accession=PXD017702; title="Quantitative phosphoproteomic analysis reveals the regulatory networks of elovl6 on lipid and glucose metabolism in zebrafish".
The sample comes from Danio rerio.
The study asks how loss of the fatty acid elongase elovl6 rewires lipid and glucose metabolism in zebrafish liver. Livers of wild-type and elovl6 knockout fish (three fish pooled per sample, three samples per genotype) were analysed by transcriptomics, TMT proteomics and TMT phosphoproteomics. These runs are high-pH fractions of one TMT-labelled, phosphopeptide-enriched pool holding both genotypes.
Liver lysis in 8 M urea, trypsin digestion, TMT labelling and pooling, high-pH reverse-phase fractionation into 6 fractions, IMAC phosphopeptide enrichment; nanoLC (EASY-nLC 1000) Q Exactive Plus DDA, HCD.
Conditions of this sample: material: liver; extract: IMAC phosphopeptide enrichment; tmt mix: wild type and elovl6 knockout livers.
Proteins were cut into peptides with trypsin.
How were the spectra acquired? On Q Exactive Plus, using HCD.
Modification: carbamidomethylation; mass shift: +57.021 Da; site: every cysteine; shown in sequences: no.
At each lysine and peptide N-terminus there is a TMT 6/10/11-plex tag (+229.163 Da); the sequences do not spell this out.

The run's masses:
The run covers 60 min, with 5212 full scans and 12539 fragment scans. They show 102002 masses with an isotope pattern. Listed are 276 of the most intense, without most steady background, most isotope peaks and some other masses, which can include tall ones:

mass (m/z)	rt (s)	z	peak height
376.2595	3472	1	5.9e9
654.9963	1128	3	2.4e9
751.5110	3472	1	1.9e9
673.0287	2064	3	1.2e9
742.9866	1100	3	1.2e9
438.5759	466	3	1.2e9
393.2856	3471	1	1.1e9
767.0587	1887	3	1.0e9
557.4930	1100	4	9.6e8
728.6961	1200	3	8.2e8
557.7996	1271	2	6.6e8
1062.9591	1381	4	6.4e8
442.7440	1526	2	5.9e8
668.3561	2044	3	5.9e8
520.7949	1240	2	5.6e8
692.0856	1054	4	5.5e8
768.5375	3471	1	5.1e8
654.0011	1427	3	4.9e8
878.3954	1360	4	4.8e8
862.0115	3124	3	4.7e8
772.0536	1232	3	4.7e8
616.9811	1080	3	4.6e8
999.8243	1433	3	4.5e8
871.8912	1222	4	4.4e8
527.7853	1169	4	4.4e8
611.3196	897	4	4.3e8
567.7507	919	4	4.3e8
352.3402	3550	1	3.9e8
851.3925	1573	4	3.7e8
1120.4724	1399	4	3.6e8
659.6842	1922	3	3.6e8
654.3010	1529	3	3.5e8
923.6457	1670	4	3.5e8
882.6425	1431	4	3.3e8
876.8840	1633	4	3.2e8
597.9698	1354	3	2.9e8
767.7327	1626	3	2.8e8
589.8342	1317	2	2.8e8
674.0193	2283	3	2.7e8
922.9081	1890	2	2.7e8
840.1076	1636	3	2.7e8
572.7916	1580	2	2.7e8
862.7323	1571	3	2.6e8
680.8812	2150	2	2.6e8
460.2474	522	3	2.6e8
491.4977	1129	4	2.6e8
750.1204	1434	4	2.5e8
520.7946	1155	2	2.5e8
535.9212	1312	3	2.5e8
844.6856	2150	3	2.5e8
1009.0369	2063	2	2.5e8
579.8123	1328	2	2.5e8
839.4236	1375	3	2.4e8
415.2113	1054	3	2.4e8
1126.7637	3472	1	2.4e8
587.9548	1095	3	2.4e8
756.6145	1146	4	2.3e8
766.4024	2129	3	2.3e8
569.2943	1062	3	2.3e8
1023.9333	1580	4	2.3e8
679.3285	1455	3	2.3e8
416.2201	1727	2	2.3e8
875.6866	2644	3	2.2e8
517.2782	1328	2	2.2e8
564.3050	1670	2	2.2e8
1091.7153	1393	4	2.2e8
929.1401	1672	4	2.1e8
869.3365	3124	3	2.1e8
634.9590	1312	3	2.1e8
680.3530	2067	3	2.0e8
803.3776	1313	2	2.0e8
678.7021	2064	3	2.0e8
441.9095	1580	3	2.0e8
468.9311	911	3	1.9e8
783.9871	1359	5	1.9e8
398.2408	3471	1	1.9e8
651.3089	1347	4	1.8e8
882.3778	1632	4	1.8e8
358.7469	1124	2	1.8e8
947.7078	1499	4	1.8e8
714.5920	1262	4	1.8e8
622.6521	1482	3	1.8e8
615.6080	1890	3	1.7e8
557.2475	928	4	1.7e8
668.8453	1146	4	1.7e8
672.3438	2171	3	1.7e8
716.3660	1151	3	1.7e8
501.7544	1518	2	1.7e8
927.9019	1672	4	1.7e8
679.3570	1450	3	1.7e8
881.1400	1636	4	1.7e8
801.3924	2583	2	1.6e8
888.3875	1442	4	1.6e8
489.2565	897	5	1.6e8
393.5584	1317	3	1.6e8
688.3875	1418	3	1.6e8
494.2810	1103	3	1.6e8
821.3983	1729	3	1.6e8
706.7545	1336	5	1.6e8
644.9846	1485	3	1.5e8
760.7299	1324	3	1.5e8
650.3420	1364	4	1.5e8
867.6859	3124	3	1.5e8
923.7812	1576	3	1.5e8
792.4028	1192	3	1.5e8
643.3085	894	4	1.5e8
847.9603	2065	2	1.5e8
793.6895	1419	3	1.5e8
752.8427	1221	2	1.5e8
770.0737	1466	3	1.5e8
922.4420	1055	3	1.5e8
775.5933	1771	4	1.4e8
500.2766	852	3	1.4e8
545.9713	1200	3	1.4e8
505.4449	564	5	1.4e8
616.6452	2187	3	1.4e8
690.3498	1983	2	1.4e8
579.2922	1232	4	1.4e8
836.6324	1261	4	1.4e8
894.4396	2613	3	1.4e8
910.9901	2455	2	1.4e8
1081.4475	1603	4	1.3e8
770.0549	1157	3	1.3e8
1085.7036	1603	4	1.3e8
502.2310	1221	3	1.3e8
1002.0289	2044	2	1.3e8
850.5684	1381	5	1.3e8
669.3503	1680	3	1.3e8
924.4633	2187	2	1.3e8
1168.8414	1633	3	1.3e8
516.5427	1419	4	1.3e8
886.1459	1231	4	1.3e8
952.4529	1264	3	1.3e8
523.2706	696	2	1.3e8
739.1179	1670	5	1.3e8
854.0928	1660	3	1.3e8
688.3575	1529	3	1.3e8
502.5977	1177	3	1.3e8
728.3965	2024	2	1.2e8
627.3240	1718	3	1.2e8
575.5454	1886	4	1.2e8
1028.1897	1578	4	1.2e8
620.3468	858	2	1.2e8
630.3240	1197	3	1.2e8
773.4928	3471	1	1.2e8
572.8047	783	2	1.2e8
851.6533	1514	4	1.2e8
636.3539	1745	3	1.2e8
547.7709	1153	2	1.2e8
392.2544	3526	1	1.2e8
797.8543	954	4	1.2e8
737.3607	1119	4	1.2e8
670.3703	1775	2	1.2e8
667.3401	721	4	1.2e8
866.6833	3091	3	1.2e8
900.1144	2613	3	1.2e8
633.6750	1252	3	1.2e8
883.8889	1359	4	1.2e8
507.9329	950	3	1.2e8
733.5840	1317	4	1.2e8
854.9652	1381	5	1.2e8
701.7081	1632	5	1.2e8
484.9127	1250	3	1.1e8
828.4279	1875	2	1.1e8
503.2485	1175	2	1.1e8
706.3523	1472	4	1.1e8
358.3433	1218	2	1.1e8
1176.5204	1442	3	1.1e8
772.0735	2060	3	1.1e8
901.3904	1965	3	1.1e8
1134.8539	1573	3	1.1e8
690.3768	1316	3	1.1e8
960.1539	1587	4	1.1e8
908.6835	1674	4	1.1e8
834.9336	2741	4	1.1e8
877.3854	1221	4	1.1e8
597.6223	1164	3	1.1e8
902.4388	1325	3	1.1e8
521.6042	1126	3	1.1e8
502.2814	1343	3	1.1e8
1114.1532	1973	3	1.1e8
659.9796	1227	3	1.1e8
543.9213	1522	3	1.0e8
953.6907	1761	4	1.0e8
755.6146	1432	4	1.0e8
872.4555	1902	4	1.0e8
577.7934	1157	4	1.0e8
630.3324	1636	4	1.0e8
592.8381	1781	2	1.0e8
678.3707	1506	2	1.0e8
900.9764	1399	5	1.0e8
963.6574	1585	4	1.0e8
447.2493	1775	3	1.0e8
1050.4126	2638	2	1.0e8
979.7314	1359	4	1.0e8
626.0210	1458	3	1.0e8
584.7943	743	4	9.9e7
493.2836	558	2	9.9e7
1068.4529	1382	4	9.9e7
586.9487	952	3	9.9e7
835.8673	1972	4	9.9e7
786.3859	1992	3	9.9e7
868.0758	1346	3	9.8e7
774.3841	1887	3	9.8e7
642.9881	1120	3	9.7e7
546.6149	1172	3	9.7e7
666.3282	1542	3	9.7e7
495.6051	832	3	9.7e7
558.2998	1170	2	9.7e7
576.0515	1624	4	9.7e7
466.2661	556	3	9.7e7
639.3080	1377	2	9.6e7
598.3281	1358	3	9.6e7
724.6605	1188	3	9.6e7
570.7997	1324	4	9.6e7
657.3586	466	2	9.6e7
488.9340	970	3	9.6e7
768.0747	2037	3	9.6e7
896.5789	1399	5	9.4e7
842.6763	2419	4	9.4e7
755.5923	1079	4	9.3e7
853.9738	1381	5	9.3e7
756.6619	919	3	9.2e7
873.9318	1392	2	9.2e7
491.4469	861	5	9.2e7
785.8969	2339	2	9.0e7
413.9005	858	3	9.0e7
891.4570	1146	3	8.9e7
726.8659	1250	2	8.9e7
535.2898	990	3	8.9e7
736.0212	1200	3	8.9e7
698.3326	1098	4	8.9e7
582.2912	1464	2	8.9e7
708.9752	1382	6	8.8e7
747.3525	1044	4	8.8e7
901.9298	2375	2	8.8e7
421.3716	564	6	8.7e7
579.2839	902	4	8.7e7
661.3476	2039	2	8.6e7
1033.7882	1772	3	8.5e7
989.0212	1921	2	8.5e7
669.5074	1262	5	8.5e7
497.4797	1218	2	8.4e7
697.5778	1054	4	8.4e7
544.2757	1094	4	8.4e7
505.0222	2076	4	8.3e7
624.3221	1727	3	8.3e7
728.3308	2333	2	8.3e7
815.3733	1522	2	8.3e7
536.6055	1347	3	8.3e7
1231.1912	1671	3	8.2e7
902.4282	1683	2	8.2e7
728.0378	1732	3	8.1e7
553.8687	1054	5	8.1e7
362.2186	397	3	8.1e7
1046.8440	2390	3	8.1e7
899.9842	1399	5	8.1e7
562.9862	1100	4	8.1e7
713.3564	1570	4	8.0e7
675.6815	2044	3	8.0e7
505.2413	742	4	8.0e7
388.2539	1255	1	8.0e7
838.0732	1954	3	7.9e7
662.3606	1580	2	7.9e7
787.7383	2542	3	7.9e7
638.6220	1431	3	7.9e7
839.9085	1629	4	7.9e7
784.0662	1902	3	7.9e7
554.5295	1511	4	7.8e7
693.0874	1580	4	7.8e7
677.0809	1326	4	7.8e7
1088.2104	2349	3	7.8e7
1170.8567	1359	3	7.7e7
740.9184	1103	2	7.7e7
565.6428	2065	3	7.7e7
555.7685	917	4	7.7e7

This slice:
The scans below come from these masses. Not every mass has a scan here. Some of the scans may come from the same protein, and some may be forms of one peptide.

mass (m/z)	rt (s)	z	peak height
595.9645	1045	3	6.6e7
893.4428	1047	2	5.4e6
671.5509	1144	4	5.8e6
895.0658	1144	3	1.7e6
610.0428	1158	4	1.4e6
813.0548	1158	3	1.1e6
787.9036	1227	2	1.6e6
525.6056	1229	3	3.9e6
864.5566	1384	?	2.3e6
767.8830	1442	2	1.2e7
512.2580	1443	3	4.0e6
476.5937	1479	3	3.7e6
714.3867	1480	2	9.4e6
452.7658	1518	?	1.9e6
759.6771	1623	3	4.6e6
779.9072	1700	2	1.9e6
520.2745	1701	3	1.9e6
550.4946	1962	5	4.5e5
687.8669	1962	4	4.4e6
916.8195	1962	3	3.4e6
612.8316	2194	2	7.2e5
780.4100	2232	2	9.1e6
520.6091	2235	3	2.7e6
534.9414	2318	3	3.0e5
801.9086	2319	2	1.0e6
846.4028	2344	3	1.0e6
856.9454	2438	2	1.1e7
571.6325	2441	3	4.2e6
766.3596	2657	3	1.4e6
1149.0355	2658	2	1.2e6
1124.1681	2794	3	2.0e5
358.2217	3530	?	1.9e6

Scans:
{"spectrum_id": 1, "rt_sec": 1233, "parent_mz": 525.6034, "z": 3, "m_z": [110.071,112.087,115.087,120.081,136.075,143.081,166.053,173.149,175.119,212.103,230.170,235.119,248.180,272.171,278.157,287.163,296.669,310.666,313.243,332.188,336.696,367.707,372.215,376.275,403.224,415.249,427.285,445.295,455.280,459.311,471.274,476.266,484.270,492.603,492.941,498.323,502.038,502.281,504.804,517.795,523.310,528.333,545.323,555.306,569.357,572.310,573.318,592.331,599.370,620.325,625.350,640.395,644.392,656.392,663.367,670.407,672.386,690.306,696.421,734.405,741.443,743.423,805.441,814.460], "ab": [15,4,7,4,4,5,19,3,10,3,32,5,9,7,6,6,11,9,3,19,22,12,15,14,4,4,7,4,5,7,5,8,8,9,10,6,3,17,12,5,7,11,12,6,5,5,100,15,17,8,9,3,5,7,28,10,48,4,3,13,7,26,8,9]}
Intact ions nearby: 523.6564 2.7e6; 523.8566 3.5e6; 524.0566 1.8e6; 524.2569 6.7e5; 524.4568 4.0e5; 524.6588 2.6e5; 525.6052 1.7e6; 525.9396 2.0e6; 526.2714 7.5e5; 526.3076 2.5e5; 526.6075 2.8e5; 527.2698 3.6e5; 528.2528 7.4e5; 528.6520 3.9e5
Peak annotations: 166.053 [y1+ +M[Oxidation]], 523.310 [y2+ +K], 690.306 [y3+ +S[Phospho]], 415.249 [b3+ +GGA], 502.281 [b4+ +S], 573.318 [b5+ +A], 672.386 [b6+ +V], 743.423 [b7+ +A], 814.460 [b8+ +A], 459.311 [y2-CH4SO+], 592.331 [y3-H3PO4+], 296.669 [y3-H3PO4++], 663.367 [y4-H3PO4+], 332.188 [y4-H3PO4++], 734.405 [y5-H3PO4+], 367.707 [y5-H3PO4++], 805.441 [y6-H3PO4+], 403.224 [y6-H3PO4++], 484.270 [b4-H2O+], 555.306 [b5-H2O+], 656.392 [b11-H3PO4++], 545.323 [a5+], 644.392 [a6+], 492.941 [parent-H3PO4+++], 115.087 [AA-CO internal], 143.081 [AA internal], 230.170 [whole tag]
Best hit: GGASAVAAAS[Phospho]KM[Oxidation] (99%)
Source protein: Catalase (cat, Q9PT92)

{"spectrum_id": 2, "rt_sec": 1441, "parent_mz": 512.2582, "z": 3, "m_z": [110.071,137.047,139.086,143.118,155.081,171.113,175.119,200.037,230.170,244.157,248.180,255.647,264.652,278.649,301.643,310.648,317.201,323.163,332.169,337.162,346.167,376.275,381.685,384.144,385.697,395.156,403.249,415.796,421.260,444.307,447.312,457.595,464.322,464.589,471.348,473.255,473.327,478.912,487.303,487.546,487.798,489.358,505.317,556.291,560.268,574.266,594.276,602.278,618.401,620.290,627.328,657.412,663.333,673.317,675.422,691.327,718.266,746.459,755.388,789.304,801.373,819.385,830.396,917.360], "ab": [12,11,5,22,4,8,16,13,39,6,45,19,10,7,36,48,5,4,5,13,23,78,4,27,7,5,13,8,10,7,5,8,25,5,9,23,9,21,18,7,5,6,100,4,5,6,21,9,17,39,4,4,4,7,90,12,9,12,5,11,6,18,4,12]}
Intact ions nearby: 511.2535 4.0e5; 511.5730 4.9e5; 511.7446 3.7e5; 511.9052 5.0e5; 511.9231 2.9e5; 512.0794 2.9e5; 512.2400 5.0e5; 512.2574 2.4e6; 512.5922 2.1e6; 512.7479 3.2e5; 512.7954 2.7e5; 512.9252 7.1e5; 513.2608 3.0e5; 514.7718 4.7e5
Peak annotations: 376.275 [y1+ +K], 505.317 [y2+ +E], 618.401 [y3+ +L], 675.422 [y4+ +G], 746.459 [y5+ +A], 317.201 [b1+ +S], 718.266 [b4+ +S[Phospho]SM[Oxidation]], 789.304 [b5+ +A], 917.360 [b7+ +AG], 487.303 [y2-H2O+], 244.157 [y2-H2O++], 657.412 [y4-H2O+], 473.255 [b3-H3PO4+], 620.290 [b4-H3PO4+], 691.327 [b5-H3PO4+], 819.385 [b7-H3PO4+], 143.118 [GL-CO internal], 171.113 [GL internal], 230.170 [whole tag]
Best hit: SS[Phospho]SM[Oxidation]AAGLEK (50%) / SSS[Phospho]M[Oxidation]AAGLEK (50%)
These differ only in where the modification sits.
Source protein: BAR/IMD domain-containing adapter protein 2 (baiap2a, A0A8M2BAV5)

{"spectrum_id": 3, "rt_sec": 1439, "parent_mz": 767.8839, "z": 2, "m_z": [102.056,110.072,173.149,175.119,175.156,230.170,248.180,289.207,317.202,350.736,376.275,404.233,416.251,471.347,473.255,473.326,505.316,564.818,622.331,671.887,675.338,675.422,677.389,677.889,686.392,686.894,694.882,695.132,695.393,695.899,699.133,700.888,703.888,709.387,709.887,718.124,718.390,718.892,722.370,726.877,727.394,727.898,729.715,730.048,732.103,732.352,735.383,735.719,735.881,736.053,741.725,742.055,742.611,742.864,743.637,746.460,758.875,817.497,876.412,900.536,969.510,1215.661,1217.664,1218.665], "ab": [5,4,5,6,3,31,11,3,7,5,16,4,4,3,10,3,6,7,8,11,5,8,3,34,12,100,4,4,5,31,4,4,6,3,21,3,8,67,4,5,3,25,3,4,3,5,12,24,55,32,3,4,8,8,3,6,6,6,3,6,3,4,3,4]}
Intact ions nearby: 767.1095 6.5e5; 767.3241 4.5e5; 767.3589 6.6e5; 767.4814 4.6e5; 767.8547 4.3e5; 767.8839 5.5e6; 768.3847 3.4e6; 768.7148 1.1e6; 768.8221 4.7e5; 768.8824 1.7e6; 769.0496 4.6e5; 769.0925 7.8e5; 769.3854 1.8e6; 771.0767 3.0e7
Peak annotations: 376.275 [y1+ +K], 505.316 [y2+ +E], 675.422 [y4+ +GL], 746.460 [y5+ +A], 817.497 [y6+ +A], 317.202 [b1+ +S], 404.233 [b2+ +S], 900.536 [y7-CH4SO+], 473.255 [b3-H3PO4+], 289.207 [a1+], 718.892 [parent-H3PO4++], 735.881 [parent-CH4SO++], 758.875 [parent-H2O++], 102.056 [imm E], 230.170 [whole tag]
Best hit: SSS[Phospho]M[Oxidation]AAGLEK (95%)
Source protein: BAR/IMD domain-containing adapter protein 2 (baiap2a, A0A8M2BAV5)

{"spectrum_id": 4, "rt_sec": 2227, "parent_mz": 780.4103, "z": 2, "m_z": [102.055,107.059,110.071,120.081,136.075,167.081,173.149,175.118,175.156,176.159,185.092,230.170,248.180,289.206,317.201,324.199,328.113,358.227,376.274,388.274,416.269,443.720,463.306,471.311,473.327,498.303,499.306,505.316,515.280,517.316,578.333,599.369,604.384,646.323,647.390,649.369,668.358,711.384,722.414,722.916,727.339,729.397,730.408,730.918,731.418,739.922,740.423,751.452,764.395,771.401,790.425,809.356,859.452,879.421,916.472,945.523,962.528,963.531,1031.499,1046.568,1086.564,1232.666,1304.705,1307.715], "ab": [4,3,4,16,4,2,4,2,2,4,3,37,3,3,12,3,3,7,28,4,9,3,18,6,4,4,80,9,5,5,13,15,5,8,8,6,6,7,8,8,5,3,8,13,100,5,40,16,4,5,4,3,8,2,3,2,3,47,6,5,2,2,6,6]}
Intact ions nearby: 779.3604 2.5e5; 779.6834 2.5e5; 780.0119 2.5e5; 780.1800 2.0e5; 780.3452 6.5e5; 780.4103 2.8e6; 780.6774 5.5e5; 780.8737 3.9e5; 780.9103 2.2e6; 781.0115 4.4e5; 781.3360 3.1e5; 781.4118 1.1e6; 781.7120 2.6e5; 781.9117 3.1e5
Peak annotations: 376.274 [y1+ +K], 505.316 [y2+ +E], 604.384 [y3+ +V], 751.452 [y4+ +F], 963.531 [y6+ +PD], 317.201 [b1+ +S], 416.269 [b2+ +V], 809.356 [b5+ +T[Phospho]PD], 945.523 [y6-H2O+], 1046.568 [y7-H3PO4+], 499.306 [b3-H3PO4+], 711.384 [b5-H3PO4+], 1086.564 [b8-H3PO4+], 289.206 [a1+], 388.274 [a2+], 731.418 [parent-H3PO4++], 771.401 [parent-H2O++], 102.055 [imm E], 120.081 [imm F], 230.170 [whole tag]
Best hit: SVT[Phospho]PDFVEK (99%)
Source protein: Uncharacterized protein isoform X1 (zgc:152938, A0AC58J8H3)

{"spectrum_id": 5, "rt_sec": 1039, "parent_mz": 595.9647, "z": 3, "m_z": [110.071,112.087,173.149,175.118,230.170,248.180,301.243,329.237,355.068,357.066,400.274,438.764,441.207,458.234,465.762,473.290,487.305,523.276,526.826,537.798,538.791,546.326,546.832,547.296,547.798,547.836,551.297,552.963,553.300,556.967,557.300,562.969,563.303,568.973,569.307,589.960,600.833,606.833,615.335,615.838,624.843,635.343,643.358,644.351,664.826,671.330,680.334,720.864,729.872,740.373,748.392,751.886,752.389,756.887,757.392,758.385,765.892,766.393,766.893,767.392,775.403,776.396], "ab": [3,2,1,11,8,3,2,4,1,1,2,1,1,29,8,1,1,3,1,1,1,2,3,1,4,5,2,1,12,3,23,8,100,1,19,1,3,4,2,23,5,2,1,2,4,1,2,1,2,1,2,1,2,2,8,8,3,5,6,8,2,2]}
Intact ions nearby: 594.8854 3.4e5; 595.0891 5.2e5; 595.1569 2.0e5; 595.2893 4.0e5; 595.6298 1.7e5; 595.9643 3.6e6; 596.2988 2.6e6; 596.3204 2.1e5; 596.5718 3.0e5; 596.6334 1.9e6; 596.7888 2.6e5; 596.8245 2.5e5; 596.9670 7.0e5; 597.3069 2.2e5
Peak annotations: 175.118 [y1+ +R], 458.234 [y4+ +GPE], 465.762 [y6++ +KD], 523.276 [y7++ +D], 329.237 [b1+ +V], 400.274 [b2+ +A], 487.305 [b3+ +S], 664.826 [b8++], 441.207 [y4-NH3+], 680.334 [y11-H3PO4++], 643.358 [b5-H3PO4+], 758.385 [b6-H3PO4+], 615.838 [b8-H3PO4++], 644.351 [b9-H3PO4++], 757.392 [b11-H3PO4++], 301.243 [a1+], 563.303 [parent-H3PO4+++], 589.960 [parent-H2O+++], 473.290 [DK internal], 112.087 [imm R-NH3], 230.170 [whole tag]
Best hit: VASSS[Phospho]DKDGPER (50%) / VASS[Phospho]SDKDGPER (45%)
These differ only in where the modification sits.
Source protein: Sterol O-acyltransferase 1 isoform X1 (soat1, A0AC58G7T0)

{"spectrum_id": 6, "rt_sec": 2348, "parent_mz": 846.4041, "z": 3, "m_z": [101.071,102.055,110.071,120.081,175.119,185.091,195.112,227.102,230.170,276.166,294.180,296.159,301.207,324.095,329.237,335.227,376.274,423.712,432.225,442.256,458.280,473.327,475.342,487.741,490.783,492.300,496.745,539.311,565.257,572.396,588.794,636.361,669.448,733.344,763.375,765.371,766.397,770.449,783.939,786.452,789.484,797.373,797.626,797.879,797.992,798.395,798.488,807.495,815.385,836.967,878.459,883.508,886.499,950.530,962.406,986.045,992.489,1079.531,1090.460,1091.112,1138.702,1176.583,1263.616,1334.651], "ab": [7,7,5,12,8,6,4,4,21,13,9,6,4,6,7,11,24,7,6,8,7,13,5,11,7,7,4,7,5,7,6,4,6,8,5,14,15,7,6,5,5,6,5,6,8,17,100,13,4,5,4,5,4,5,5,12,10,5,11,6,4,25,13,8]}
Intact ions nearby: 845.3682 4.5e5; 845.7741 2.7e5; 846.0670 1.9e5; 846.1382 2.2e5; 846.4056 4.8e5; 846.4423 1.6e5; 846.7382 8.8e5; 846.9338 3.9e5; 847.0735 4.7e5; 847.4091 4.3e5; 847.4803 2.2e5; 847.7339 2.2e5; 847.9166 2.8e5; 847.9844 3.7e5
Peak annotations: 175.119 [y1+ +R], 565.257 [y5+], 765.371 [y7+ +SL], 878.459 [y8+ +L], 992.489 [y9+ +N], 1079.531 [y10+ +S], 1176.583 [y11+ +P], 588.794 [y11++], 1263.616 [y12+ +S], 1334.651 [y13+ +A], 329.237 [b1+ +V], 492.300 [b2+ +Y], 962.406 [b6+], 1090.460 [b7+ +Q], 487.741 [y9-H2O++], 101.071 [imm Q], 102.055 [imm E], 230.170 [whole tag]
Best hit: VYS[Phospho]SSEQLASPSNLSLSSSER (30%) / VYSS[Phospho]SEQLASPSNLSLSSSER (30%) / VYSSS[Phospho]EQLASPSNLSLSSSER (25%) / VY[Phospho]SSSEQLASPSNLSLSSSER (10%)
These differ only in where the modification sits.
Source protein: non-specific serine/threonine protein kinase (mast3a, A0A8M9PPY9)

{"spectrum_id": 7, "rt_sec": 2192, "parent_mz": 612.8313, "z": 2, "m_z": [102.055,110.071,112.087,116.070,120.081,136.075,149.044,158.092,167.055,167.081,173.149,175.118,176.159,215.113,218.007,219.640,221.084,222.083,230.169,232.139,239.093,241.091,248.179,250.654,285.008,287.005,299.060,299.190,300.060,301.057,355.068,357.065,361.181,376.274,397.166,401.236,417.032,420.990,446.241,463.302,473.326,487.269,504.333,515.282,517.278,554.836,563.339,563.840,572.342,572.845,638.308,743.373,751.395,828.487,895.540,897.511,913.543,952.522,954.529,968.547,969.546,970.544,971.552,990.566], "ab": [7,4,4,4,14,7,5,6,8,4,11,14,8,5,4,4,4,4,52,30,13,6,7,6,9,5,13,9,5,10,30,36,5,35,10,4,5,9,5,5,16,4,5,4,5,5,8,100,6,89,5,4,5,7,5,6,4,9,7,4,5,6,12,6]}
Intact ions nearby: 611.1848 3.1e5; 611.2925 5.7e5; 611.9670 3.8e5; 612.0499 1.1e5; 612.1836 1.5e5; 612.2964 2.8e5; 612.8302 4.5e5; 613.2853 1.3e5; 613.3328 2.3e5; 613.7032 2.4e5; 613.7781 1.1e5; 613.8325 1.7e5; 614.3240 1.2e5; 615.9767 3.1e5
Peak annotations: 175.118 [y1+ +R], 232.139 [y2+ +G], 361.181 [y3+ +E], 828.487 [y8+], 397.166 [b1+ +S[Phospho]], 638.308 [b4+ +AGL], 751.395 [b5+ +L], 158.092 [y1-NH3+], 215.113 [y2-NH3+], 895.540 [b7-H3PO4+], 563.840 [parent-H3PO4++], 102.055 [imm E], 112.087 [imm R-NH3], 230.169 [whole tag]
Best hit: S[Phospho]AGLLLEGR (99%)
Source protein: PHD finger protein 13 (phf13, A0A0G2L648)

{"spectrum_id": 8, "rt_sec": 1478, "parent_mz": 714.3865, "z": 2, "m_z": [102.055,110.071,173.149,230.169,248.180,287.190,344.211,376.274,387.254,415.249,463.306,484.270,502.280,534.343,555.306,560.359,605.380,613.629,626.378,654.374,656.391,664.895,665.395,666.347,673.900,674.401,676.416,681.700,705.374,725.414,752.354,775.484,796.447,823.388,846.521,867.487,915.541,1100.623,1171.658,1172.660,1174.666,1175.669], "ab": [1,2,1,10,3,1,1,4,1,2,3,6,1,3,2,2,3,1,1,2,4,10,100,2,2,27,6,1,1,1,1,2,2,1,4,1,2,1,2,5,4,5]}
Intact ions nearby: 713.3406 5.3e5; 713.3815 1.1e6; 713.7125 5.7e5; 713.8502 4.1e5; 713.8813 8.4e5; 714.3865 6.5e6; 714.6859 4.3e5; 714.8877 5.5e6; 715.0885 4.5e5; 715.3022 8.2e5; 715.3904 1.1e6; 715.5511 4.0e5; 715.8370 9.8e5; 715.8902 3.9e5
Peak annotations: 376.274 [y1+ +K], 463.306 [y2+ +S], 534.343 [y3+ +A], 605.380 [y4+ +A], 676.416 [y5+ +A], 775.484 [y6+ +V], 846.521 [y7+ +A], 287.190 [b1+ +G], 344.211 [b2+ +G], 415.249 [b3+ +A], 752.354 [b6+ +S[Phospho]AV], 823.388 [b7+ +A], 915.541 [y8-H3PO4+], 484.270 [b4-H3PO4+], 555.306 [b5-H3PO4+], 654.374 [b6-H3PO4+], 725.414 [b7-H3PO4+], 796.447 [b8-H3PO4+], 867.487 [b9-H3PO4+], 387.254 [a3+], 665.395 [parent-H3PO4++], 705.374 [parent-H2O++], 230.169 [whole tag]
Best hit: GGAS[Phospho]AVAAASK (99%)
Source protein: Catalase (cat, Q9PT92)

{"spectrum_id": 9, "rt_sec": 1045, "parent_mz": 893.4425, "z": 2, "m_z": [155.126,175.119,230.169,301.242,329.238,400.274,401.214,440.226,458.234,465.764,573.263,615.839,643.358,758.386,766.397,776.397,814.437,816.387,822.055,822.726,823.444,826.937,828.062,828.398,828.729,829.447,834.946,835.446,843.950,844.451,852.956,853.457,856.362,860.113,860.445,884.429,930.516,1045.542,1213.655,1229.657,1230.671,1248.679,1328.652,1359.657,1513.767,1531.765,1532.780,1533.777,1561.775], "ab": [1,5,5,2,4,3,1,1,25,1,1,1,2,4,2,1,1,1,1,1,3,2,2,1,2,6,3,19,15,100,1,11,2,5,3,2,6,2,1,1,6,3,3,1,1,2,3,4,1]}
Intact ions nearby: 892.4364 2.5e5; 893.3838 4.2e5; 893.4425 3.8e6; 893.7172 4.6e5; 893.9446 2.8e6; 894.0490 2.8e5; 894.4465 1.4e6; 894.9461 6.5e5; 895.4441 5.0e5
Peak annotations: 175.119 [y1+ +R], 401.214 [y3+ +PE], 458.234 [y4+ +G], 573.263 [y5+ +D], 930.516 [y6+ +K], 465.764 [y6++], 1045.542 [y7+ +D], 329.238 [b1+ +V], 400.274 [b2+ +A], 856.362 [b6+], 1328.652 [b8+ +KD], 440.226 [y4-H2O+], 1359.657 [y11-H3PO4+], 643.358 [b5-H3PO4+], 758.386 [b6-H3PO4+], 1230.671 [b8-H3PO4+], 615.839 [b8-H3PO4++], 301.242 [a1+], 844.451 [parent-H3PO4++], 884.429 [parent-H2O++], 230.169 [whole tag]
Best hit: VASS[Phospho]SDKDGPER (40%) / VAS[Phospho]SSDKDGPER (35%) / VASSS[Phospho]DKDGPER (20%)
These differ only in where the modification sits.
Source protein: Sterol O-acyltransferase 1 isoform X1 (soat1, A0AC58G7T0)

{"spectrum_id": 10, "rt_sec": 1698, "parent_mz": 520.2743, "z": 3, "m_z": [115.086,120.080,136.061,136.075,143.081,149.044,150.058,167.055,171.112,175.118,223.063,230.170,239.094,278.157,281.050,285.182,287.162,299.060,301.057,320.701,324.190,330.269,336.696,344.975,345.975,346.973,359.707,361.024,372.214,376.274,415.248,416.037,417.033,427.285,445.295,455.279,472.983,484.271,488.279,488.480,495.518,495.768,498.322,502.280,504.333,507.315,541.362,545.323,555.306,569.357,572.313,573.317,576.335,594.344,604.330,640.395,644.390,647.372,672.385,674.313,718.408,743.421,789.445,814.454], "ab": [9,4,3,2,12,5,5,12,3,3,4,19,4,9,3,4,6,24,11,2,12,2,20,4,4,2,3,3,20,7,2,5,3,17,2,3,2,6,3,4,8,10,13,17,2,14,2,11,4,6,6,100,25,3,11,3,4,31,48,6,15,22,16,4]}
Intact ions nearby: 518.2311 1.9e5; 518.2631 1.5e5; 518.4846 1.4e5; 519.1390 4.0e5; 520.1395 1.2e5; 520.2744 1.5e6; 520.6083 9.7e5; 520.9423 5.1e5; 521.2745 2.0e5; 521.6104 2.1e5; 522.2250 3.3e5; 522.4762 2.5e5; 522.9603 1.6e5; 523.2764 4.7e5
Compared with scan 1, the neutral mass is about 15.99 Da lighter. The peaks in common include that scan's b3+, b4+, b5+, b6+, b7+ and b8+. Shifted by that mass: scan 1's y2+ to 507.315, y3+ to 674.313.
Peak annotations: 150.058 [y1+ +M], 507.315 [y2+ +K], 674.313 [y3+ +S[Phospho]], 415.248 [b3+ +GGA], 502.280 [b4+ +S], 573.317 [b5+ +A], 672.385 [b6+ +V], 743.421 [b7+ +A], 814.454 [b8+ +A], 576.335 [y3-H3PO4+], 647.372 [y4-H3PO4+], 324.190 [y4-H3PO4++], 718.408 [y5-H3PO4+], 359.707 [y5-H3PO4++], 789.445 [y6-H3PO4+], 484.271 [b4-H2O+], 555.306 [b5-H2O+], 545.323 [a5+], 644.390 [a6+], 115.086 [AA-CO internal], 143.081 [AA internal], 171.112 [AV internal], 230.170 [whole tag]
Best hit: GGASAVAAAS[Phospho]KM (99%)
Source protein: Catalase (cat, Q9PT92)

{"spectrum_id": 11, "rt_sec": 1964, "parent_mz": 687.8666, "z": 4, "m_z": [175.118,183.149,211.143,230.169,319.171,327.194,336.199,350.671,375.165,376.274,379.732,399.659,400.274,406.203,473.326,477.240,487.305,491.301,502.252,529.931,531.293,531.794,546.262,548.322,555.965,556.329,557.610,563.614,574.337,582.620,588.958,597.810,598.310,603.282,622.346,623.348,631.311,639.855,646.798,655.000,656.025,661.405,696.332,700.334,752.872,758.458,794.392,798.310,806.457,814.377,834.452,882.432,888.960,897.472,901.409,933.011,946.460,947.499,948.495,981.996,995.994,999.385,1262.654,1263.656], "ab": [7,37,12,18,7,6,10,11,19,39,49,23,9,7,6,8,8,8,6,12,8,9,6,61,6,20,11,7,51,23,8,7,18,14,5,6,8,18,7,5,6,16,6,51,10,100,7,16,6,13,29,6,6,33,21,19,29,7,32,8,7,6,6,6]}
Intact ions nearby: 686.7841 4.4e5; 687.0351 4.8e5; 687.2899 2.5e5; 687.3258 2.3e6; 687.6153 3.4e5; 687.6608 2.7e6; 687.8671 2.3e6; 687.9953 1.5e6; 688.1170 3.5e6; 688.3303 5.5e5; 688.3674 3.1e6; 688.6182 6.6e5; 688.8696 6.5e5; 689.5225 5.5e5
Peak annotations: 376.274 [y1+ +K], 491.301 [y2+ +D], 548.322 [y3+ +G], 661.405 [y4+ +I], 758.458 [y5+ +P], 379.732 [y5++], 598.310 [y21++++], 646.798 [b9++], 696.332 [b10++ +V], 752.872 [b11++ +L], 502.252 [b11+++], 882.432 [b14++ +TTG], 946.460 [b16++ +AG], 631.311 [b16+++], 995.994 [b17++ +V], 531.293 [y3-NH3+], 597.810 [b9-H3PO4++], 794.392 [b12-H2O++], 897.472 [b16-H3PO4++], 230.169 [whole tag]
Best hit: EGRGS[Phospho]QRPDVLTTGAGVPIGDK (90%)
Source protein: Catalase (cat, Q9PT92)

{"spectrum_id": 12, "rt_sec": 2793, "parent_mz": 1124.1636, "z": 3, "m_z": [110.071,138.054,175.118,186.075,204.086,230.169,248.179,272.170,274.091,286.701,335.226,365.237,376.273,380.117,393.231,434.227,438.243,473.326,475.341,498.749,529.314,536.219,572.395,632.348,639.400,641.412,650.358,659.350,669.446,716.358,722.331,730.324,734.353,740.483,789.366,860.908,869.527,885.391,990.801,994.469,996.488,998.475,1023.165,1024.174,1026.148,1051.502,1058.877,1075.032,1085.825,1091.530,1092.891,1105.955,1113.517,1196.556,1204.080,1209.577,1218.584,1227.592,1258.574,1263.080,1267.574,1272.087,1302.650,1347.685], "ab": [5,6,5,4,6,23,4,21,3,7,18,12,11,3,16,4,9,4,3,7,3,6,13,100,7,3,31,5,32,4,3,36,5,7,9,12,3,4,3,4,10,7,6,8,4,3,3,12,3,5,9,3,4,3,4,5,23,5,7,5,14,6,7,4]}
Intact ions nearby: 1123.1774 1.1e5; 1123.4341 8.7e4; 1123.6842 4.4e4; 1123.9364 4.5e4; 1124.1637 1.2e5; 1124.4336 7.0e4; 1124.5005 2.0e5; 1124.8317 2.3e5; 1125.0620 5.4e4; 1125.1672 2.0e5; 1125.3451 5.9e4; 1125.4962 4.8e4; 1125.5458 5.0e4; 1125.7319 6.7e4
Peak annotations: no ion series assigned
Best hit: no confident match

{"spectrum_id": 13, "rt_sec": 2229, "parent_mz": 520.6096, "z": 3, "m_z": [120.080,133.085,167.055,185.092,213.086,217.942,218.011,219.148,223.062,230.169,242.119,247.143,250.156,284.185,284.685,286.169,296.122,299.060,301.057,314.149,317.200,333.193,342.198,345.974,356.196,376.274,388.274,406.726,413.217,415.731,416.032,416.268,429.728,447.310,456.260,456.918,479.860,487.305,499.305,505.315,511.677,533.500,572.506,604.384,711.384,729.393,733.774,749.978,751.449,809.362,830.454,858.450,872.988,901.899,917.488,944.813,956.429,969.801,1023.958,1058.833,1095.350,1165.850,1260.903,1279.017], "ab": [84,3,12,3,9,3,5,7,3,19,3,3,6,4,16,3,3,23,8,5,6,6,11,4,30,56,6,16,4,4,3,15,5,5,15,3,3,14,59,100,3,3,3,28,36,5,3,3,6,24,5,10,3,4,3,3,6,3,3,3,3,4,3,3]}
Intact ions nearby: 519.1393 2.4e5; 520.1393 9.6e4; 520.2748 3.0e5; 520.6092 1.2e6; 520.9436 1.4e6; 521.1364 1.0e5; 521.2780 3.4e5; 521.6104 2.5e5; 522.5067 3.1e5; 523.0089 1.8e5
Same neutral mass as scan 4, at another charge and at about the same time. Recurring here: scan 4's b1+, b2+, b5+, y1+, y2+, y3+ and y4+.
Peak annotations: 376.274 [y1+ +K], 505.315 [y2+ +E], 604.384 [y3+ +V], 751.449 [y4+ +F], 317.200 [b1+ +S], 416.268 [b2+ +V], 809.362 [b5+ +T[Phospho]PD], 956.429 [b6+ +F], 487.305 [y2-H2O+], 499.305 [b3-H3PO4+], 711.384 [b5-H3PO4+], 858.450 [b6-H3PO4+], 388.274 [a2+], 185.092 [PD-CO internal], 213.086 [PD internal], 219.148 [FV-CO internal], 247.143 [FV internal], 120.080 [imm F], 230.169 [whole tag]
Best hit: SVT[Phospho]PDFVEK (99%)
Source protein: Uncharacterized protein isoform X1 (zgc:152938, A0AC58J8H3)

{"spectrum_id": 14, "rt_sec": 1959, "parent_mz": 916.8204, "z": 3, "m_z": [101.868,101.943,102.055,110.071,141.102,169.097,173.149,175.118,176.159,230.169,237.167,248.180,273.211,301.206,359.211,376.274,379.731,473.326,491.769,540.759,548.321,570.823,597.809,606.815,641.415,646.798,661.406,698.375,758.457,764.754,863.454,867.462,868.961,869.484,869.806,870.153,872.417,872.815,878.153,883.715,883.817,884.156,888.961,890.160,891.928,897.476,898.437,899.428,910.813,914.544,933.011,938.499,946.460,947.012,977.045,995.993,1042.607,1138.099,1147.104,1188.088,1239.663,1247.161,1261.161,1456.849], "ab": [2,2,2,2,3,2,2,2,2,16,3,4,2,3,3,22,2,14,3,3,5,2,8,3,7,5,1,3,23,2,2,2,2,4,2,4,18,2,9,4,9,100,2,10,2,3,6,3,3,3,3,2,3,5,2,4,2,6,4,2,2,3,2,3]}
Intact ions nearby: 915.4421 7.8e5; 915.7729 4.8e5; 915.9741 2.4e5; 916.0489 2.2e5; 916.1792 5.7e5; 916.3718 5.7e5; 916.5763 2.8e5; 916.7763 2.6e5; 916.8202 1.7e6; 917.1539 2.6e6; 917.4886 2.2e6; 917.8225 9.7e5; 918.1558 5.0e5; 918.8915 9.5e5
Same neutral mass as scan 11, in a different charge state and at about the same time. Recurring here: that scan's b9++, b16++, b17++, y1+, y3+, y4+, y5+ and y5++.
Peak annotations: 376.274 [y1+ +K], 548.321 [y3+ +GD], 661.406 [y4+ +I], 758.457 [y5+ +P], 379.731 [y5++], 914.544 [y7+ +GV], 1042.607 [y9+ +GA], 1456.849 [y13+], 977.045 [y17++], 359.211 [b1+ +E], 540.759 [b7++], 646.798 [b9++ +PD], 946.460 [b16++], 995.993 [b17++ +V], 698.375 [b5-H3PO4+], 491.769 [b7-H3PO4++], 597.809 [b9-H3PO4++], 868.961 [b15-H3PO4++], 897.476 [b16-H3PO4++], 947.012 [b17-H3PO4++], 1138.099 [b21-H3PO4++], 884.156 [parent-H3PO4+++], 910.813 [parent-H2O+++], 102.055 [imm E], 230.169 [whole tag]
Best hit: EGRGS[Phospho]QRPDVLTTGAGVPIGDK (99%)
Source protein: Catalase (cat, Q9PT92)

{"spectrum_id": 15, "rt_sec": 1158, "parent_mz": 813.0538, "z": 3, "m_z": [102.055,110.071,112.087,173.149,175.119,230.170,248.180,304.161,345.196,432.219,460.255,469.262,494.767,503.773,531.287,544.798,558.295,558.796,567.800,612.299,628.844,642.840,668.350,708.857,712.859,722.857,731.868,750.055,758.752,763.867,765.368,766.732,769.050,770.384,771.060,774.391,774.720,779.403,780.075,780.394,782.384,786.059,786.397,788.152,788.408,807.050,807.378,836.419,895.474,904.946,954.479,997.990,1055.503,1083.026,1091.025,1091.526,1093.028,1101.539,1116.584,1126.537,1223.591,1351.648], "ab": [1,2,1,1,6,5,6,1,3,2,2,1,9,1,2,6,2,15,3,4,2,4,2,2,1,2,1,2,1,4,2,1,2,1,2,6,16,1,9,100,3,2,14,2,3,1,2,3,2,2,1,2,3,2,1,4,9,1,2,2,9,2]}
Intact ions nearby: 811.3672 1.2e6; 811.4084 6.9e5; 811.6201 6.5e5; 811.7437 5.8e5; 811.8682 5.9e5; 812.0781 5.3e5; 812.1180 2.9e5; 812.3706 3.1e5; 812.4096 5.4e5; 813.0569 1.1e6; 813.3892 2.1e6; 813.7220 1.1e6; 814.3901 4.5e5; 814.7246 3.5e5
Peak annotations: 175.119 [y1+ +R], 304.161 [y2+ +E], 432.219 [y3+ +Q], 531.287 [y4+ +V], 668.350 [y5+ +H], 782.384 [y6+ +N], 895.474 [y7+ +L], 1055.503 [y8+ +C], 1126.537 [y9+ +A], 1223.591 [y10+ +P], 612.299 [y10++], 1351.648 [y11+ +Q], 345.196 [b1+ +D], 460.255 [b4++ +KCG], 765.368 [y6-NH3+], 997.990 [y15-H3PO4++], 494.767 [b5-H3PO4++], 1116.584 [b6-H3PO4+], 558.796 [b6-H3PO4++], 642.840 [b8-H3PO4++], 722.857 [b9-H3PO4++], 779.403 [b10-H3PO4++], 836.419 [b11-H3PO4++], 904.946 [b12-H3PO4++], 954.479 [b13-H3PO4++], 1083.026 [b15-H3PO4++], 780.394 [parent-H3PO4+++], 807.050 [parent-H2O+++], 807.378 [parent-NH3+++], 102.055 [imm E], 110.071 [imm H], 112.087 [imm R-NH3], 230.170 [whole tag]
Best hit: DKCGS[Phospho]QPACLNHVQER (99%)
Source protein: BCAR3 adaptor protein, NSP family member (bcar3, F1R3Z4)

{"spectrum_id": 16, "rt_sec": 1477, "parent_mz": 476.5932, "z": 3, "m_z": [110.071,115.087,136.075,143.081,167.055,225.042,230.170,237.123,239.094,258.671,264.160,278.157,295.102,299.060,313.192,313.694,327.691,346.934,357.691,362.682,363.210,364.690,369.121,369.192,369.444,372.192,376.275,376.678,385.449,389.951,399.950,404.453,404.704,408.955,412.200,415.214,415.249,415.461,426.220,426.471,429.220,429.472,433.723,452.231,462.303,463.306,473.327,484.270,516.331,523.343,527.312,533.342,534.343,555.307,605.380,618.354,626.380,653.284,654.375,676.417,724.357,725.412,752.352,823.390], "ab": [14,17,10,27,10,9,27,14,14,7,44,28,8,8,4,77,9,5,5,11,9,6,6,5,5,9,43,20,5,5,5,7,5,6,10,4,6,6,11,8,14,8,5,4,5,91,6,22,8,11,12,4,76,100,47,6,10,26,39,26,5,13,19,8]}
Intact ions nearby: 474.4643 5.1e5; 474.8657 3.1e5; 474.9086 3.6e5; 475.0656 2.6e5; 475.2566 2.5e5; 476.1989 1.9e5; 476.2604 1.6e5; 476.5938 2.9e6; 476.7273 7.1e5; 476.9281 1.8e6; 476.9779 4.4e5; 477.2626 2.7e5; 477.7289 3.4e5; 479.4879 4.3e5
The same neutral mass as scan 8, at another charge and at about the same time. Shared peaks include scan 8's b3+, b6+, b7+, y1+, y2+, y3+, y4+ and y5+.
Peak annotations: 376.275 [y1+ +K], 463.306 [y2+ +S], 534.343 [y3+ +A], 605.380 [y4+ +A], 676.417 [y5+ +A], 415.249 [b3+ +GGA], 653.284 [b5+ +S[Phospho]A], 752.352 [b6+ +V], 823.390 [b7+ +A], 516.331 [y3-H2O+], 258.671 [y3-H2O++], 484.270 [b4-H3PO4+], 555.307 [b5-H3PO4+], 654.375 [b6-H3PO4+], 725.412 [b7-H3PO4+], 724.357 [a6+], 115.087 [AA-CO internal], 143.081 [AA internal], 230.170 [whole tag]
Best hit: GGAS[Phospho]AVAAASK (99%)
Source protein: Catalase (cat, Q9PT92)

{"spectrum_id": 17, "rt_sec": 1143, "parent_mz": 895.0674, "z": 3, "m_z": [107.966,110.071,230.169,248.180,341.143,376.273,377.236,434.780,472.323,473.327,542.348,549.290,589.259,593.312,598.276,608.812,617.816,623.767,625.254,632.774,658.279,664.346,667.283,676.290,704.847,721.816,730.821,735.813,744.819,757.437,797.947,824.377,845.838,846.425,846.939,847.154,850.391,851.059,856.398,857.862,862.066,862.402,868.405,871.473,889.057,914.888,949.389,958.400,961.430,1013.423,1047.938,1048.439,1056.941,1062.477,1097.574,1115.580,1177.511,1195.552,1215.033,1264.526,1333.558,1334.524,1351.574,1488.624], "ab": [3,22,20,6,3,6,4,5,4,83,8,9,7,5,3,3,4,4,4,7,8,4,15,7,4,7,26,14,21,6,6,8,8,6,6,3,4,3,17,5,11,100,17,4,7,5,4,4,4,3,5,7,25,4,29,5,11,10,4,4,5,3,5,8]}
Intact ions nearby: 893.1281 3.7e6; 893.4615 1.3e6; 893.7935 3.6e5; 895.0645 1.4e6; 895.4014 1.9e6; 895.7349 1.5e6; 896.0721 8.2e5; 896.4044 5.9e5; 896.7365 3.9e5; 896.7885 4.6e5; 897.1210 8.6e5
Peak annotations: 376.273 [y1+ +K], 473.327 [y2+ +P], 1195.552 [y8+], 598.276 [y8++], 377.236 [b1+ +F], 593.312 [b3+ +SE], 664.346 [b4+ +A], 824.377 [b5+ +C], 961.430 [b6+ +H], 1062.477 [b7+ +T], 1177.511 [b8+ +D], 589.259 [b8++], 1264.526 [b9+ +S], 632.774 [b9++], 1351.574 [b10+ +S], 676.290 [b10++], 1488.624 [b11+ +H], 744.819 [b11++], 857.862 [b13++ +PE], 914.888 [b14++ +N], 958.400 [b15++ +S], 542.348 [y3-H3PO4+], 757.437 [y5-H3PO4+], 871.473 [y6-H3PO4+], 1097.574 [y8-H3PO4+], 549.290 [y8-H3PO4++], 617.816 [y9-H3PO4++], 704.847 [y11-H3PO4++], 623.767 [b9-H2O++], 1333.558 [b10-H2O+], 667.283 [b10-H2O++], 735.813 [b11-H2O++], 949.389 [b15-H2O++], 1013.423 [b16-H2O++], 1056.941 [b17-H3PO4++], 862.402 [parent-H3PO4+++], 889.057 [parent-H2O+++], 341.143 [PEN internal], 110.071 [imm H], 230.169 [whole tag]
Best hit: FSEACHTDSSHPENSQS[Phospho]PK (95%)
Source protein: Angiogenic factor with G patch and FHA domains 1 isoform X1 (aggf1, A0A8M9PIC1)

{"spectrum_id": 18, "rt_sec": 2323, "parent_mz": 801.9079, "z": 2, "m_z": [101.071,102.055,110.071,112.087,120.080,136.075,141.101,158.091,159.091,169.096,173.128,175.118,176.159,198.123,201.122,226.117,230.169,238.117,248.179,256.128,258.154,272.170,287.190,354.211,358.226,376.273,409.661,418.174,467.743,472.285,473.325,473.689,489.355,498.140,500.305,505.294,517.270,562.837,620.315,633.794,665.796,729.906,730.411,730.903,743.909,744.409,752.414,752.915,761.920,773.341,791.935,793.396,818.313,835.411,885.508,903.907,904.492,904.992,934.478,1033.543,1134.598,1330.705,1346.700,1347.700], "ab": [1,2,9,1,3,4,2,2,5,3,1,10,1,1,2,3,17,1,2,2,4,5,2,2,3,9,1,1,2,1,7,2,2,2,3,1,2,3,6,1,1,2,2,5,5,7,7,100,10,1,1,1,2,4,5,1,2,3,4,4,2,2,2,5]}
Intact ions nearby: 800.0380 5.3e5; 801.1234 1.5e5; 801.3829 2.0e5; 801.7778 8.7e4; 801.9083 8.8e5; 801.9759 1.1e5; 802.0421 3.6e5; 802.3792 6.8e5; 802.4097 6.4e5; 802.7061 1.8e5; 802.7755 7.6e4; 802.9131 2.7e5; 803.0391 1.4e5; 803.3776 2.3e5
Peak annotations: 175.118 [y1+ +R], 287.190 [b1+ +G], 358.226 [b2+ +A], 505.294 [b3+ +F], 620.315 [b4+ +D], 835.411 [b6+ +TN], 934.478 [b7+ +V], 1033.543 [b8+ +V], 1134.598 [b9+ +T], 158.091 [y1-NH3+], 258.154 [y2-H3PO4+], 472.285 [y4-H3PO4+], 885.508 [y8-H3PO4+], 1330.705 [b11-H3PO4+], 752.915 [parent-H3PO4++], 793.396 [parent-NH3++], 173.128 [VT-CO internal], 201.122 [VT internal], 112.087 [imm R-NH3], 120.080 [imm F], 230.169 [whole tag]
Best hit: GAFDTNVVTLT[Phospho]R (98%)
Source protein: Fructose-1,6-bisphosphatase 1 (fbp1b, Q7T337)

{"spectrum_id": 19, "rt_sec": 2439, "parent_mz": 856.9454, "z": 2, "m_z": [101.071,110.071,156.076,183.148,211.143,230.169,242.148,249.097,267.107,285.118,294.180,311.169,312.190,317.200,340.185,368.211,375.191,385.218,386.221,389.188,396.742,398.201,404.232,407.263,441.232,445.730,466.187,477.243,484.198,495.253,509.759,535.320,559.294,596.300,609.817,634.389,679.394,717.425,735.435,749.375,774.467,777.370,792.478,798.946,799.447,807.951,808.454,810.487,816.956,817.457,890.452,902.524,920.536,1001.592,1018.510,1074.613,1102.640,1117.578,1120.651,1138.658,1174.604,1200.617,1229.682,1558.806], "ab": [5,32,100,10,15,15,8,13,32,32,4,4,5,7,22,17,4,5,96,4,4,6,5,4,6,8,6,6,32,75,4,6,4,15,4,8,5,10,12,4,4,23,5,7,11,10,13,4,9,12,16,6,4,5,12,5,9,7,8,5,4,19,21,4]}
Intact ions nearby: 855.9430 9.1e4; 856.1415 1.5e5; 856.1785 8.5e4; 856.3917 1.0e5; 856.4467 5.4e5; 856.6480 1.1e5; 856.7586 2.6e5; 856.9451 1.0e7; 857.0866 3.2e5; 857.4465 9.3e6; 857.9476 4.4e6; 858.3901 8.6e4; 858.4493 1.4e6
Peak annotations: 156.076 [y1+ +H], 285.118 [y2+ +E], 398.201 [y3+ +L], 495.253 [y4+ +P], 596.300 [y5+ +T], 1229.682 [y11+], 317.200 [b1+ +S], 484.198 [b2+ +S[Phospho]], 777.370 [b5+ +PPV], 890.452 [b6+ +I], 1018.510 [b7+ +Q], 1117.578 [b8+ +V], 267.107 [y2-H2O+], 477.243 [y4-H2O+], 386.221 [b2-H3PO4+], 466.187 [b2-H2O+], 679.394 [b5-H3PO4+], 792.478 [b6-H3PO4+], 920.536 [b7-H3PO4+], 1120.651 [b9-H3PO4+], 1200.617 [b9-H2O+], 749.375 [a5+], 807.951 [parent-H3PO4++], 183.148 [PL-CO internal], 211.143 [PL internal], 242.148 [IQ internal], 294.180 [PPV internal], 312.190 [TPL internal], 340.185 [PLE internal], 407.263 [PPVI internal], 441.232 [TPLE internal], 535.320 [PPVIQ internal], 634.389 [PPVIQV internal], 101.071 [imm Q], 110.071 [imm H], 230.169 [whole tag], 808.454 [parent-H3PO4++ 13C]
Best hit: SS[Phospho]PPVIQVTPLEH (98%)
Source protein: Sorting nexin-16 isoform X1 (snx16, A0AC58IPX2)

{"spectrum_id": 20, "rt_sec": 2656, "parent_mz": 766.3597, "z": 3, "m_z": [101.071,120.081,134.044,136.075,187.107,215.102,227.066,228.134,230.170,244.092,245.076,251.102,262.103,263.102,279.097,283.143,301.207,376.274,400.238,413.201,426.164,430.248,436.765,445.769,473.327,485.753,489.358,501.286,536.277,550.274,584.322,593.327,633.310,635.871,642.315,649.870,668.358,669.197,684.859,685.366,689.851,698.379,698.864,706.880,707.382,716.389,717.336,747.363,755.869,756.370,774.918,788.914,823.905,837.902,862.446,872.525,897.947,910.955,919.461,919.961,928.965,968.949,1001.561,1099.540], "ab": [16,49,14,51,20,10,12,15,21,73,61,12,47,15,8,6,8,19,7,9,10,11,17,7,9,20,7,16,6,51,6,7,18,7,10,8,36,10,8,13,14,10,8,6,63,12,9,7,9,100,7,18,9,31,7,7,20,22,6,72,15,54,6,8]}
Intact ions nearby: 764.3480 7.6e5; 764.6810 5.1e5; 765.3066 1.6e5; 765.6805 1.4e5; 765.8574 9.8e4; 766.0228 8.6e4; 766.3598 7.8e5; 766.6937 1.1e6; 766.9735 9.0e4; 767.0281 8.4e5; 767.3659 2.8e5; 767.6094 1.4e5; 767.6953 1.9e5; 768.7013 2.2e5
Peak annotations: 134.044 [y1+ +D], 262.103 [y2+ +Q], 485.753 [b4++], 1099.540 [b5+ +E], 550.274 [b5++], 642.315 [b7++ +PS], 698.864 [b8++ +I], 756.370 [b9++ +D], 837.902 [b10++ +Y], 968.949 [b12++ +FD], 244.092 [y2-H2O+], 245.076 [y2-NH3+], 400.238 [b2-H3PO4+], 872.525 [b4-H3PO4+], 436.765 [b4-H3PO4++], 1001.561 [b5-H3PO4+], 501.286 [b5-H3PO4++], 593.327 [b7-H3PO4++], 633.310 [b7-H2O++], 649.870 [b8-H3PO4++], 689.851 [b8-H2O++], 707.382 [b9-H3PO4++], 747.363 [b9-H2O++], 788.914 [b10-H3PO4++], 862.446 [b11-H3PO4++], 919.961 [b12-H3PO4++], 187.107 [DV-CO internal], 215.102 [DV internal], 228.134 [VQ internal], 251.102 [DY-CO internal], 263.102 [FD internal], 279.097 [DY internal], 413.201 [PSID internal], 426.164 [DYF internal], 101.071 [imm Q], 120.081 [imm F], 136.075 [imm Y], 230.170 [whole tag]
Best hit: TS[Phospho]KDEPSIDYFDVQD (55%) / T[Phospho]SKDEPSIDYFDVQD (45%)
These differ only in where the modification sits.
Source protein: Transcriptional repressor NF-X1 (nfx1, A0A1D5NSC5)

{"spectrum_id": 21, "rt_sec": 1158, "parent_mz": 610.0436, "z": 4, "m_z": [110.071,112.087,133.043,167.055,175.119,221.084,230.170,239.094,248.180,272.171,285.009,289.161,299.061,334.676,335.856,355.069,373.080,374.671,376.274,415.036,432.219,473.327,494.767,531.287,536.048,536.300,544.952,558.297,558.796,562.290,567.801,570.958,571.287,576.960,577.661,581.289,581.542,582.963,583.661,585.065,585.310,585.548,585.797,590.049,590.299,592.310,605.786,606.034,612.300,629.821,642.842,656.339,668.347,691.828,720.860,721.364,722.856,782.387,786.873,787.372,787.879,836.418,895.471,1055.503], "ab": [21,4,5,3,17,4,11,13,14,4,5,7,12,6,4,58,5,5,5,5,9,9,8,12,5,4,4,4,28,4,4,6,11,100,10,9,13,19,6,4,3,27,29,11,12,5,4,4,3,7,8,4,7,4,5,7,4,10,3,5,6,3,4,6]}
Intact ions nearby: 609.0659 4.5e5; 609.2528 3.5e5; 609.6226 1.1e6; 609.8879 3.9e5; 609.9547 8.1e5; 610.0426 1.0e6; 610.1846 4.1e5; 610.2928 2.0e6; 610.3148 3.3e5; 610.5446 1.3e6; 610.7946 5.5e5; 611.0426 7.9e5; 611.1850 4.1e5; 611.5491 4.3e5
Same neutral mass as scan 15, in a different charge state and at about the same time. Shared peaks include that scan's y1+, y3+, y4+, y5+, y6+, y7+, y8+ and y10++.
Peak annotations: 175.119 [y1+ +R], 432.219 [y3+ +QE], 531.287 [y4+ +V], 668.347 [y5+ +H], 334.676 [y5++], 782.387 [y6+ +N], 895.471 [y7+ +L], 1055.503 [y8+ +C], 612.300 [y10++ +PA], 691.828 [b8++], 494.767 [b5-H3PO4++], 558.796 [b6-H3PO4++], 642.842 [b8-H3PO4++], 722.856 [b9-H3PO4++], 836.418 [b11-H3PO4++], 585.548 [parent-H3PO4++++], 605.786 [parent-NH3++++], 110.071 [imm H], 112.087 [imm R-NH3], 133.043 [imm C(cam)], 230.170 [whole tag], 585.797 [parent-H3PO4++++ 13C], 606.034 [parent-NH3++++ 13C]
Best hit: DKCGS[Phospho]QPACLNHVQER (99%)
Source protein: BCAR3 adaptor protein, NSP family member (bcar3, F1R3Z4)

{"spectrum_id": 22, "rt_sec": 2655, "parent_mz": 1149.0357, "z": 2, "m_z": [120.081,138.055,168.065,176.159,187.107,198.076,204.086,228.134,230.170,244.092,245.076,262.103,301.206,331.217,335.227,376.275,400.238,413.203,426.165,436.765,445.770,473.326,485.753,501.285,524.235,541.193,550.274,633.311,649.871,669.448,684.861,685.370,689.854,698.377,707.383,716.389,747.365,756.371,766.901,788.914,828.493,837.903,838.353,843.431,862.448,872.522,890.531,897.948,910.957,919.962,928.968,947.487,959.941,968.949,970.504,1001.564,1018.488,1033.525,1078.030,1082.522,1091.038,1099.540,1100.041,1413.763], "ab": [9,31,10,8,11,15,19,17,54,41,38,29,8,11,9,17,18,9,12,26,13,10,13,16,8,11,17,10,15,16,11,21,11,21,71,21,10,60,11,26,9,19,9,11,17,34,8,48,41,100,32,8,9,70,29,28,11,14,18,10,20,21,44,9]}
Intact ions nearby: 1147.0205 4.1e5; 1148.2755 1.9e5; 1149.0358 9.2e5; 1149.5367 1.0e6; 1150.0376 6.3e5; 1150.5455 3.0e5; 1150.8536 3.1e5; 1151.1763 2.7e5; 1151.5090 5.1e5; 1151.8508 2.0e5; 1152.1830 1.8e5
Peak annotations: 262.103 [y2+ +QD], 331.217 [b1+ +T], 970.504 [b4+ +S[Phospho]KD], 1099.540 [b5+ +E], 756.371 [b9++], 837.903 [b10++ +Y], 968.949 [b12++ +FD], 1018.488 [b13++ +V], 1082.522 [b14++ +Q], 244.092 [y2-H2O+], 245.076 [y2-NH3+], 400.238 [b2-H3PO4+], 872.522 [b4-H3PO4+], 1001.564 [b5-H3PO4+], 633.311 [b7-H2O++], 649.871 [b8-H3PO4++], 689.854 [b8-H2O++], 1413.763 [b9-H3PO4+], 707.383 [b9-H3PO4++], 747.365 [b9-H2O++], 788.914 [b10-H3PO4++], 862.448 [b11-H3PO4++], 919.962 [b12-H3PO4++], 959.941 [b12-H2O++], 1033.525 [b14-H3PO4++], 1100.041 [parent-H3PO4++], 228.134 [VQ internal], 413.203 [PSID internal], 426.165 [DYF internal], 541.193 [DYFD internal], 120.081 [imm F], 230.170 [whole tag]
Best hit: TS[Phospho]KDEPSIDYFDVQD (95%)
Source protein: Transcriptional repressor NF-X1 (nfx1, A0A1D5NSC5)

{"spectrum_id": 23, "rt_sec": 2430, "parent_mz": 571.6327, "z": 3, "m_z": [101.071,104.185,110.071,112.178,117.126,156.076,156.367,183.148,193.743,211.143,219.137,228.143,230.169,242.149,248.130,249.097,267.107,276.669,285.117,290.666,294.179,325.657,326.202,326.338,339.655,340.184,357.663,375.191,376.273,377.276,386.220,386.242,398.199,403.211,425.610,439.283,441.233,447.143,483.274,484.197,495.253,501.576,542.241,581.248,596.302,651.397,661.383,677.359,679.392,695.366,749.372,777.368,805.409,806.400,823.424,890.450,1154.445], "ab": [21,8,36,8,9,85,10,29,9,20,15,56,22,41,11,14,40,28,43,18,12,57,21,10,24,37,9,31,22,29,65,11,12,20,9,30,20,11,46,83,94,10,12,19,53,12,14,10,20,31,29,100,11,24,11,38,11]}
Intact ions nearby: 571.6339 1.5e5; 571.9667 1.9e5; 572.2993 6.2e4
Same neutral mass as scan 19, in a different charge state and at about the same time. The peaks in common include scan 19's b2+, b5+, b6+, y1+, y2+, y3+, y4+ and y5+.
Peak annotations: 156.076 [y1+ +H], 285.117 [y2+ +E], 398.199 [y3+ +L], 495.253 [y4+ +P], 248.130 [y4++], 596.302 [y5+ +T], 695.366 [y6+ +V], 823.424 [y7+ +Q], 484.197 [b2+ +SS[Phospho]], 581.248 [b3+ +P], 777.368 [b5+ +PV], 890.450 [b6+ +I], 267.107 [y2-H2O+], 677.359 [y6-H2O+], 805.409 [y7-H2O+], 806.400 [y7-NH3+], 403.211 [y7-H2O++], 386.220 [b2-H3PO4+], 483.274 [b3-H3PO4+], 679.392 [b5-H3PO4+], 749.372 [a5+], 183.148 [PL-CO internal], 211.143 [PL internal], 242.149 [IQ internal], 294.179 [PPV internal], 340.184 [PLE internal], 441.233 [TPLE internal], 101.071 [imm Q], 110.071 [imm H], 230.169 [whole tag]
Best hit: SS[Phospho]PPVIQVTPLEH (90%) / S[Phospho]SPPVIQVTPLEH (10%)
These differ only in where the modification sits.
Source protein: Sorting nexin-16 isoform X1 (snx16, A0AC58IPX2)

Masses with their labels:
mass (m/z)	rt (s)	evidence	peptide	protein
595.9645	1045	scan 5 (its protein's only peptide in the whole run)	VASSS[Phospho]DKDGPER (site uncertain)	soat1 (rests on one peptide)
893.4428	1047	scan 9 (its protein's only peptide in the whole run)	VASS[Phospho]SDKDGPER (site uncertain)	soat1 (rests on one peptide)
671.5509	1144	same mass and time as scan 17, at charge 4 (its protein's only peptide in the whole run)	FSEACHTDSSHPENSQS[Phospho]PK	aggf1 (rests on one peptide)
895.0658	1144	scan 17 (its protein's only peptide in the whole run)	FSEACHTDSSHPENSQS[Phospho]PK	aggf1 (rests on one peptide)
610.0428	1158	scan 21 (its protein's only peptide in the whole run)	DKCGS[Phospho]QPACLNHVQER	bcar3 (rests on one peptide)
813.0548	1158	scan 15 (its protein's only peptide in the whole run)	DKCGS[Phospho]QPACLNHVQER	bcar3 (rests on one peptide)
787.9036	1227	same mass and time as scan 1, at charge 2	GGASAVAAAS[Phospho]KM[Oxidation]	cat
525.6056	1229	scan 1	GGASAVAAAS[Phospho]KM[Oxidation]	cat
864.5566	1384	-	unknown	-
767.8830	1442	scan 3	SSS[Phospho]M[Oxidation]AAGLEK	baiap2a
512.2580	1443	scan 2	SS[Phospho]SM[Oxidation]AAGLEK (site uncertain)	baiap2a
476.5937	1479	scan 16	GGAS[Phospho]AVAAASK	cat
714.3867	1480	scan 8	GGAS[Phospho]AVAAASK	cat
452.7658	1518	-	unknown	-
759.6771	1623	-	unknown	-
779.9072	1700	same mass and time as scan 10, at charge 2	GGASAVAAAS[Phospho]KM	cat
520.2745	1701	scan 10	GGASAVAAAS[Phospho]KM	cat
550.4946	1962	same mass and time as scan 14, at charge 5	EGRGS[Phospho]QRPDVLTTGAGVPIGDK	cat
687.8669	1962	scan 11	EGRGS[Phospho]QRPDVLTTGAGVPIGDK	cat
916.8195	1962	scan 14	EGRGS[Phospho]QRPDVLTTGAGVPIGDK	cat
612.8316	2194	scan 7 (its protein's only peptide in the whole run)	S[Phospho]AGLLLEGR	phf13 (rests on one peptide)
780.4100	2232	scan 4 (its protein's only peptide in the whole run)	SVT[Phospho]PDFVEK	Uncharacterized protein isoform X1 (A0AC58J8H3) (rests on one peptide)
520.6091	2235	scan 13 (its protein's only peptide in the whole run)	SVT[Phospho]PDFVEK	Uncharacterized protein isoform X1 (A0AC58J8H3) (rests on one peptide)
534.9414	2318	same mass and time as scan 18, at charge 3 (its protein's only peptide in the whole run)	GAFDTNVVTLT[Phospho]R	fbp1b (rests on one peptide)
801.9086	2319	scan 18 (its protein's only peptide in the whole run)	GAFDTNVVTLT[Phospho]R	fbp1b (rests on one peptide)
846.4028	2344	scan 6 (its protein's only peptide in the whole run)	VYS[Phospho]SSEQLASPSNLSLSSSER (site uncertain)	mast3a (rests on one peptide)
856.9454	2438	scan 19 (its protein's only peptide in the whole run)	SS[Phospho]PPVIQVTPLEH	snx16 (rests on one peptide)
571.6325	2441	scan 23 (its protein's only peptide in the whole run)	SS[Phospho]PPVIQVTPLEH (site uncertain)	snx16 (rests on one peptide)
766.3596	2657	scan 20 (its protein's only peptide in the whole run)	TS[Phospho]KDEPSIDYFDVQD (site uncertain)	nfx1 (rests on one peptide)
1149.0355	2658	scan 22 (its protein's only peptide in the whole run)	TS[Phospho]KDEPSIDYFDVQD	nfx1 (rests on one peptide)
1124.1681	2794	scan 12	unknown	-
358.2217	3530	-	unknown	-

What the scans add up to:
- Scans 1, 8, 10, 11, 14 and 16: 3 peptides of Catalase (cat, Q9PT92). These scans cover residues 17-38 and 515-526 of its 526 residues.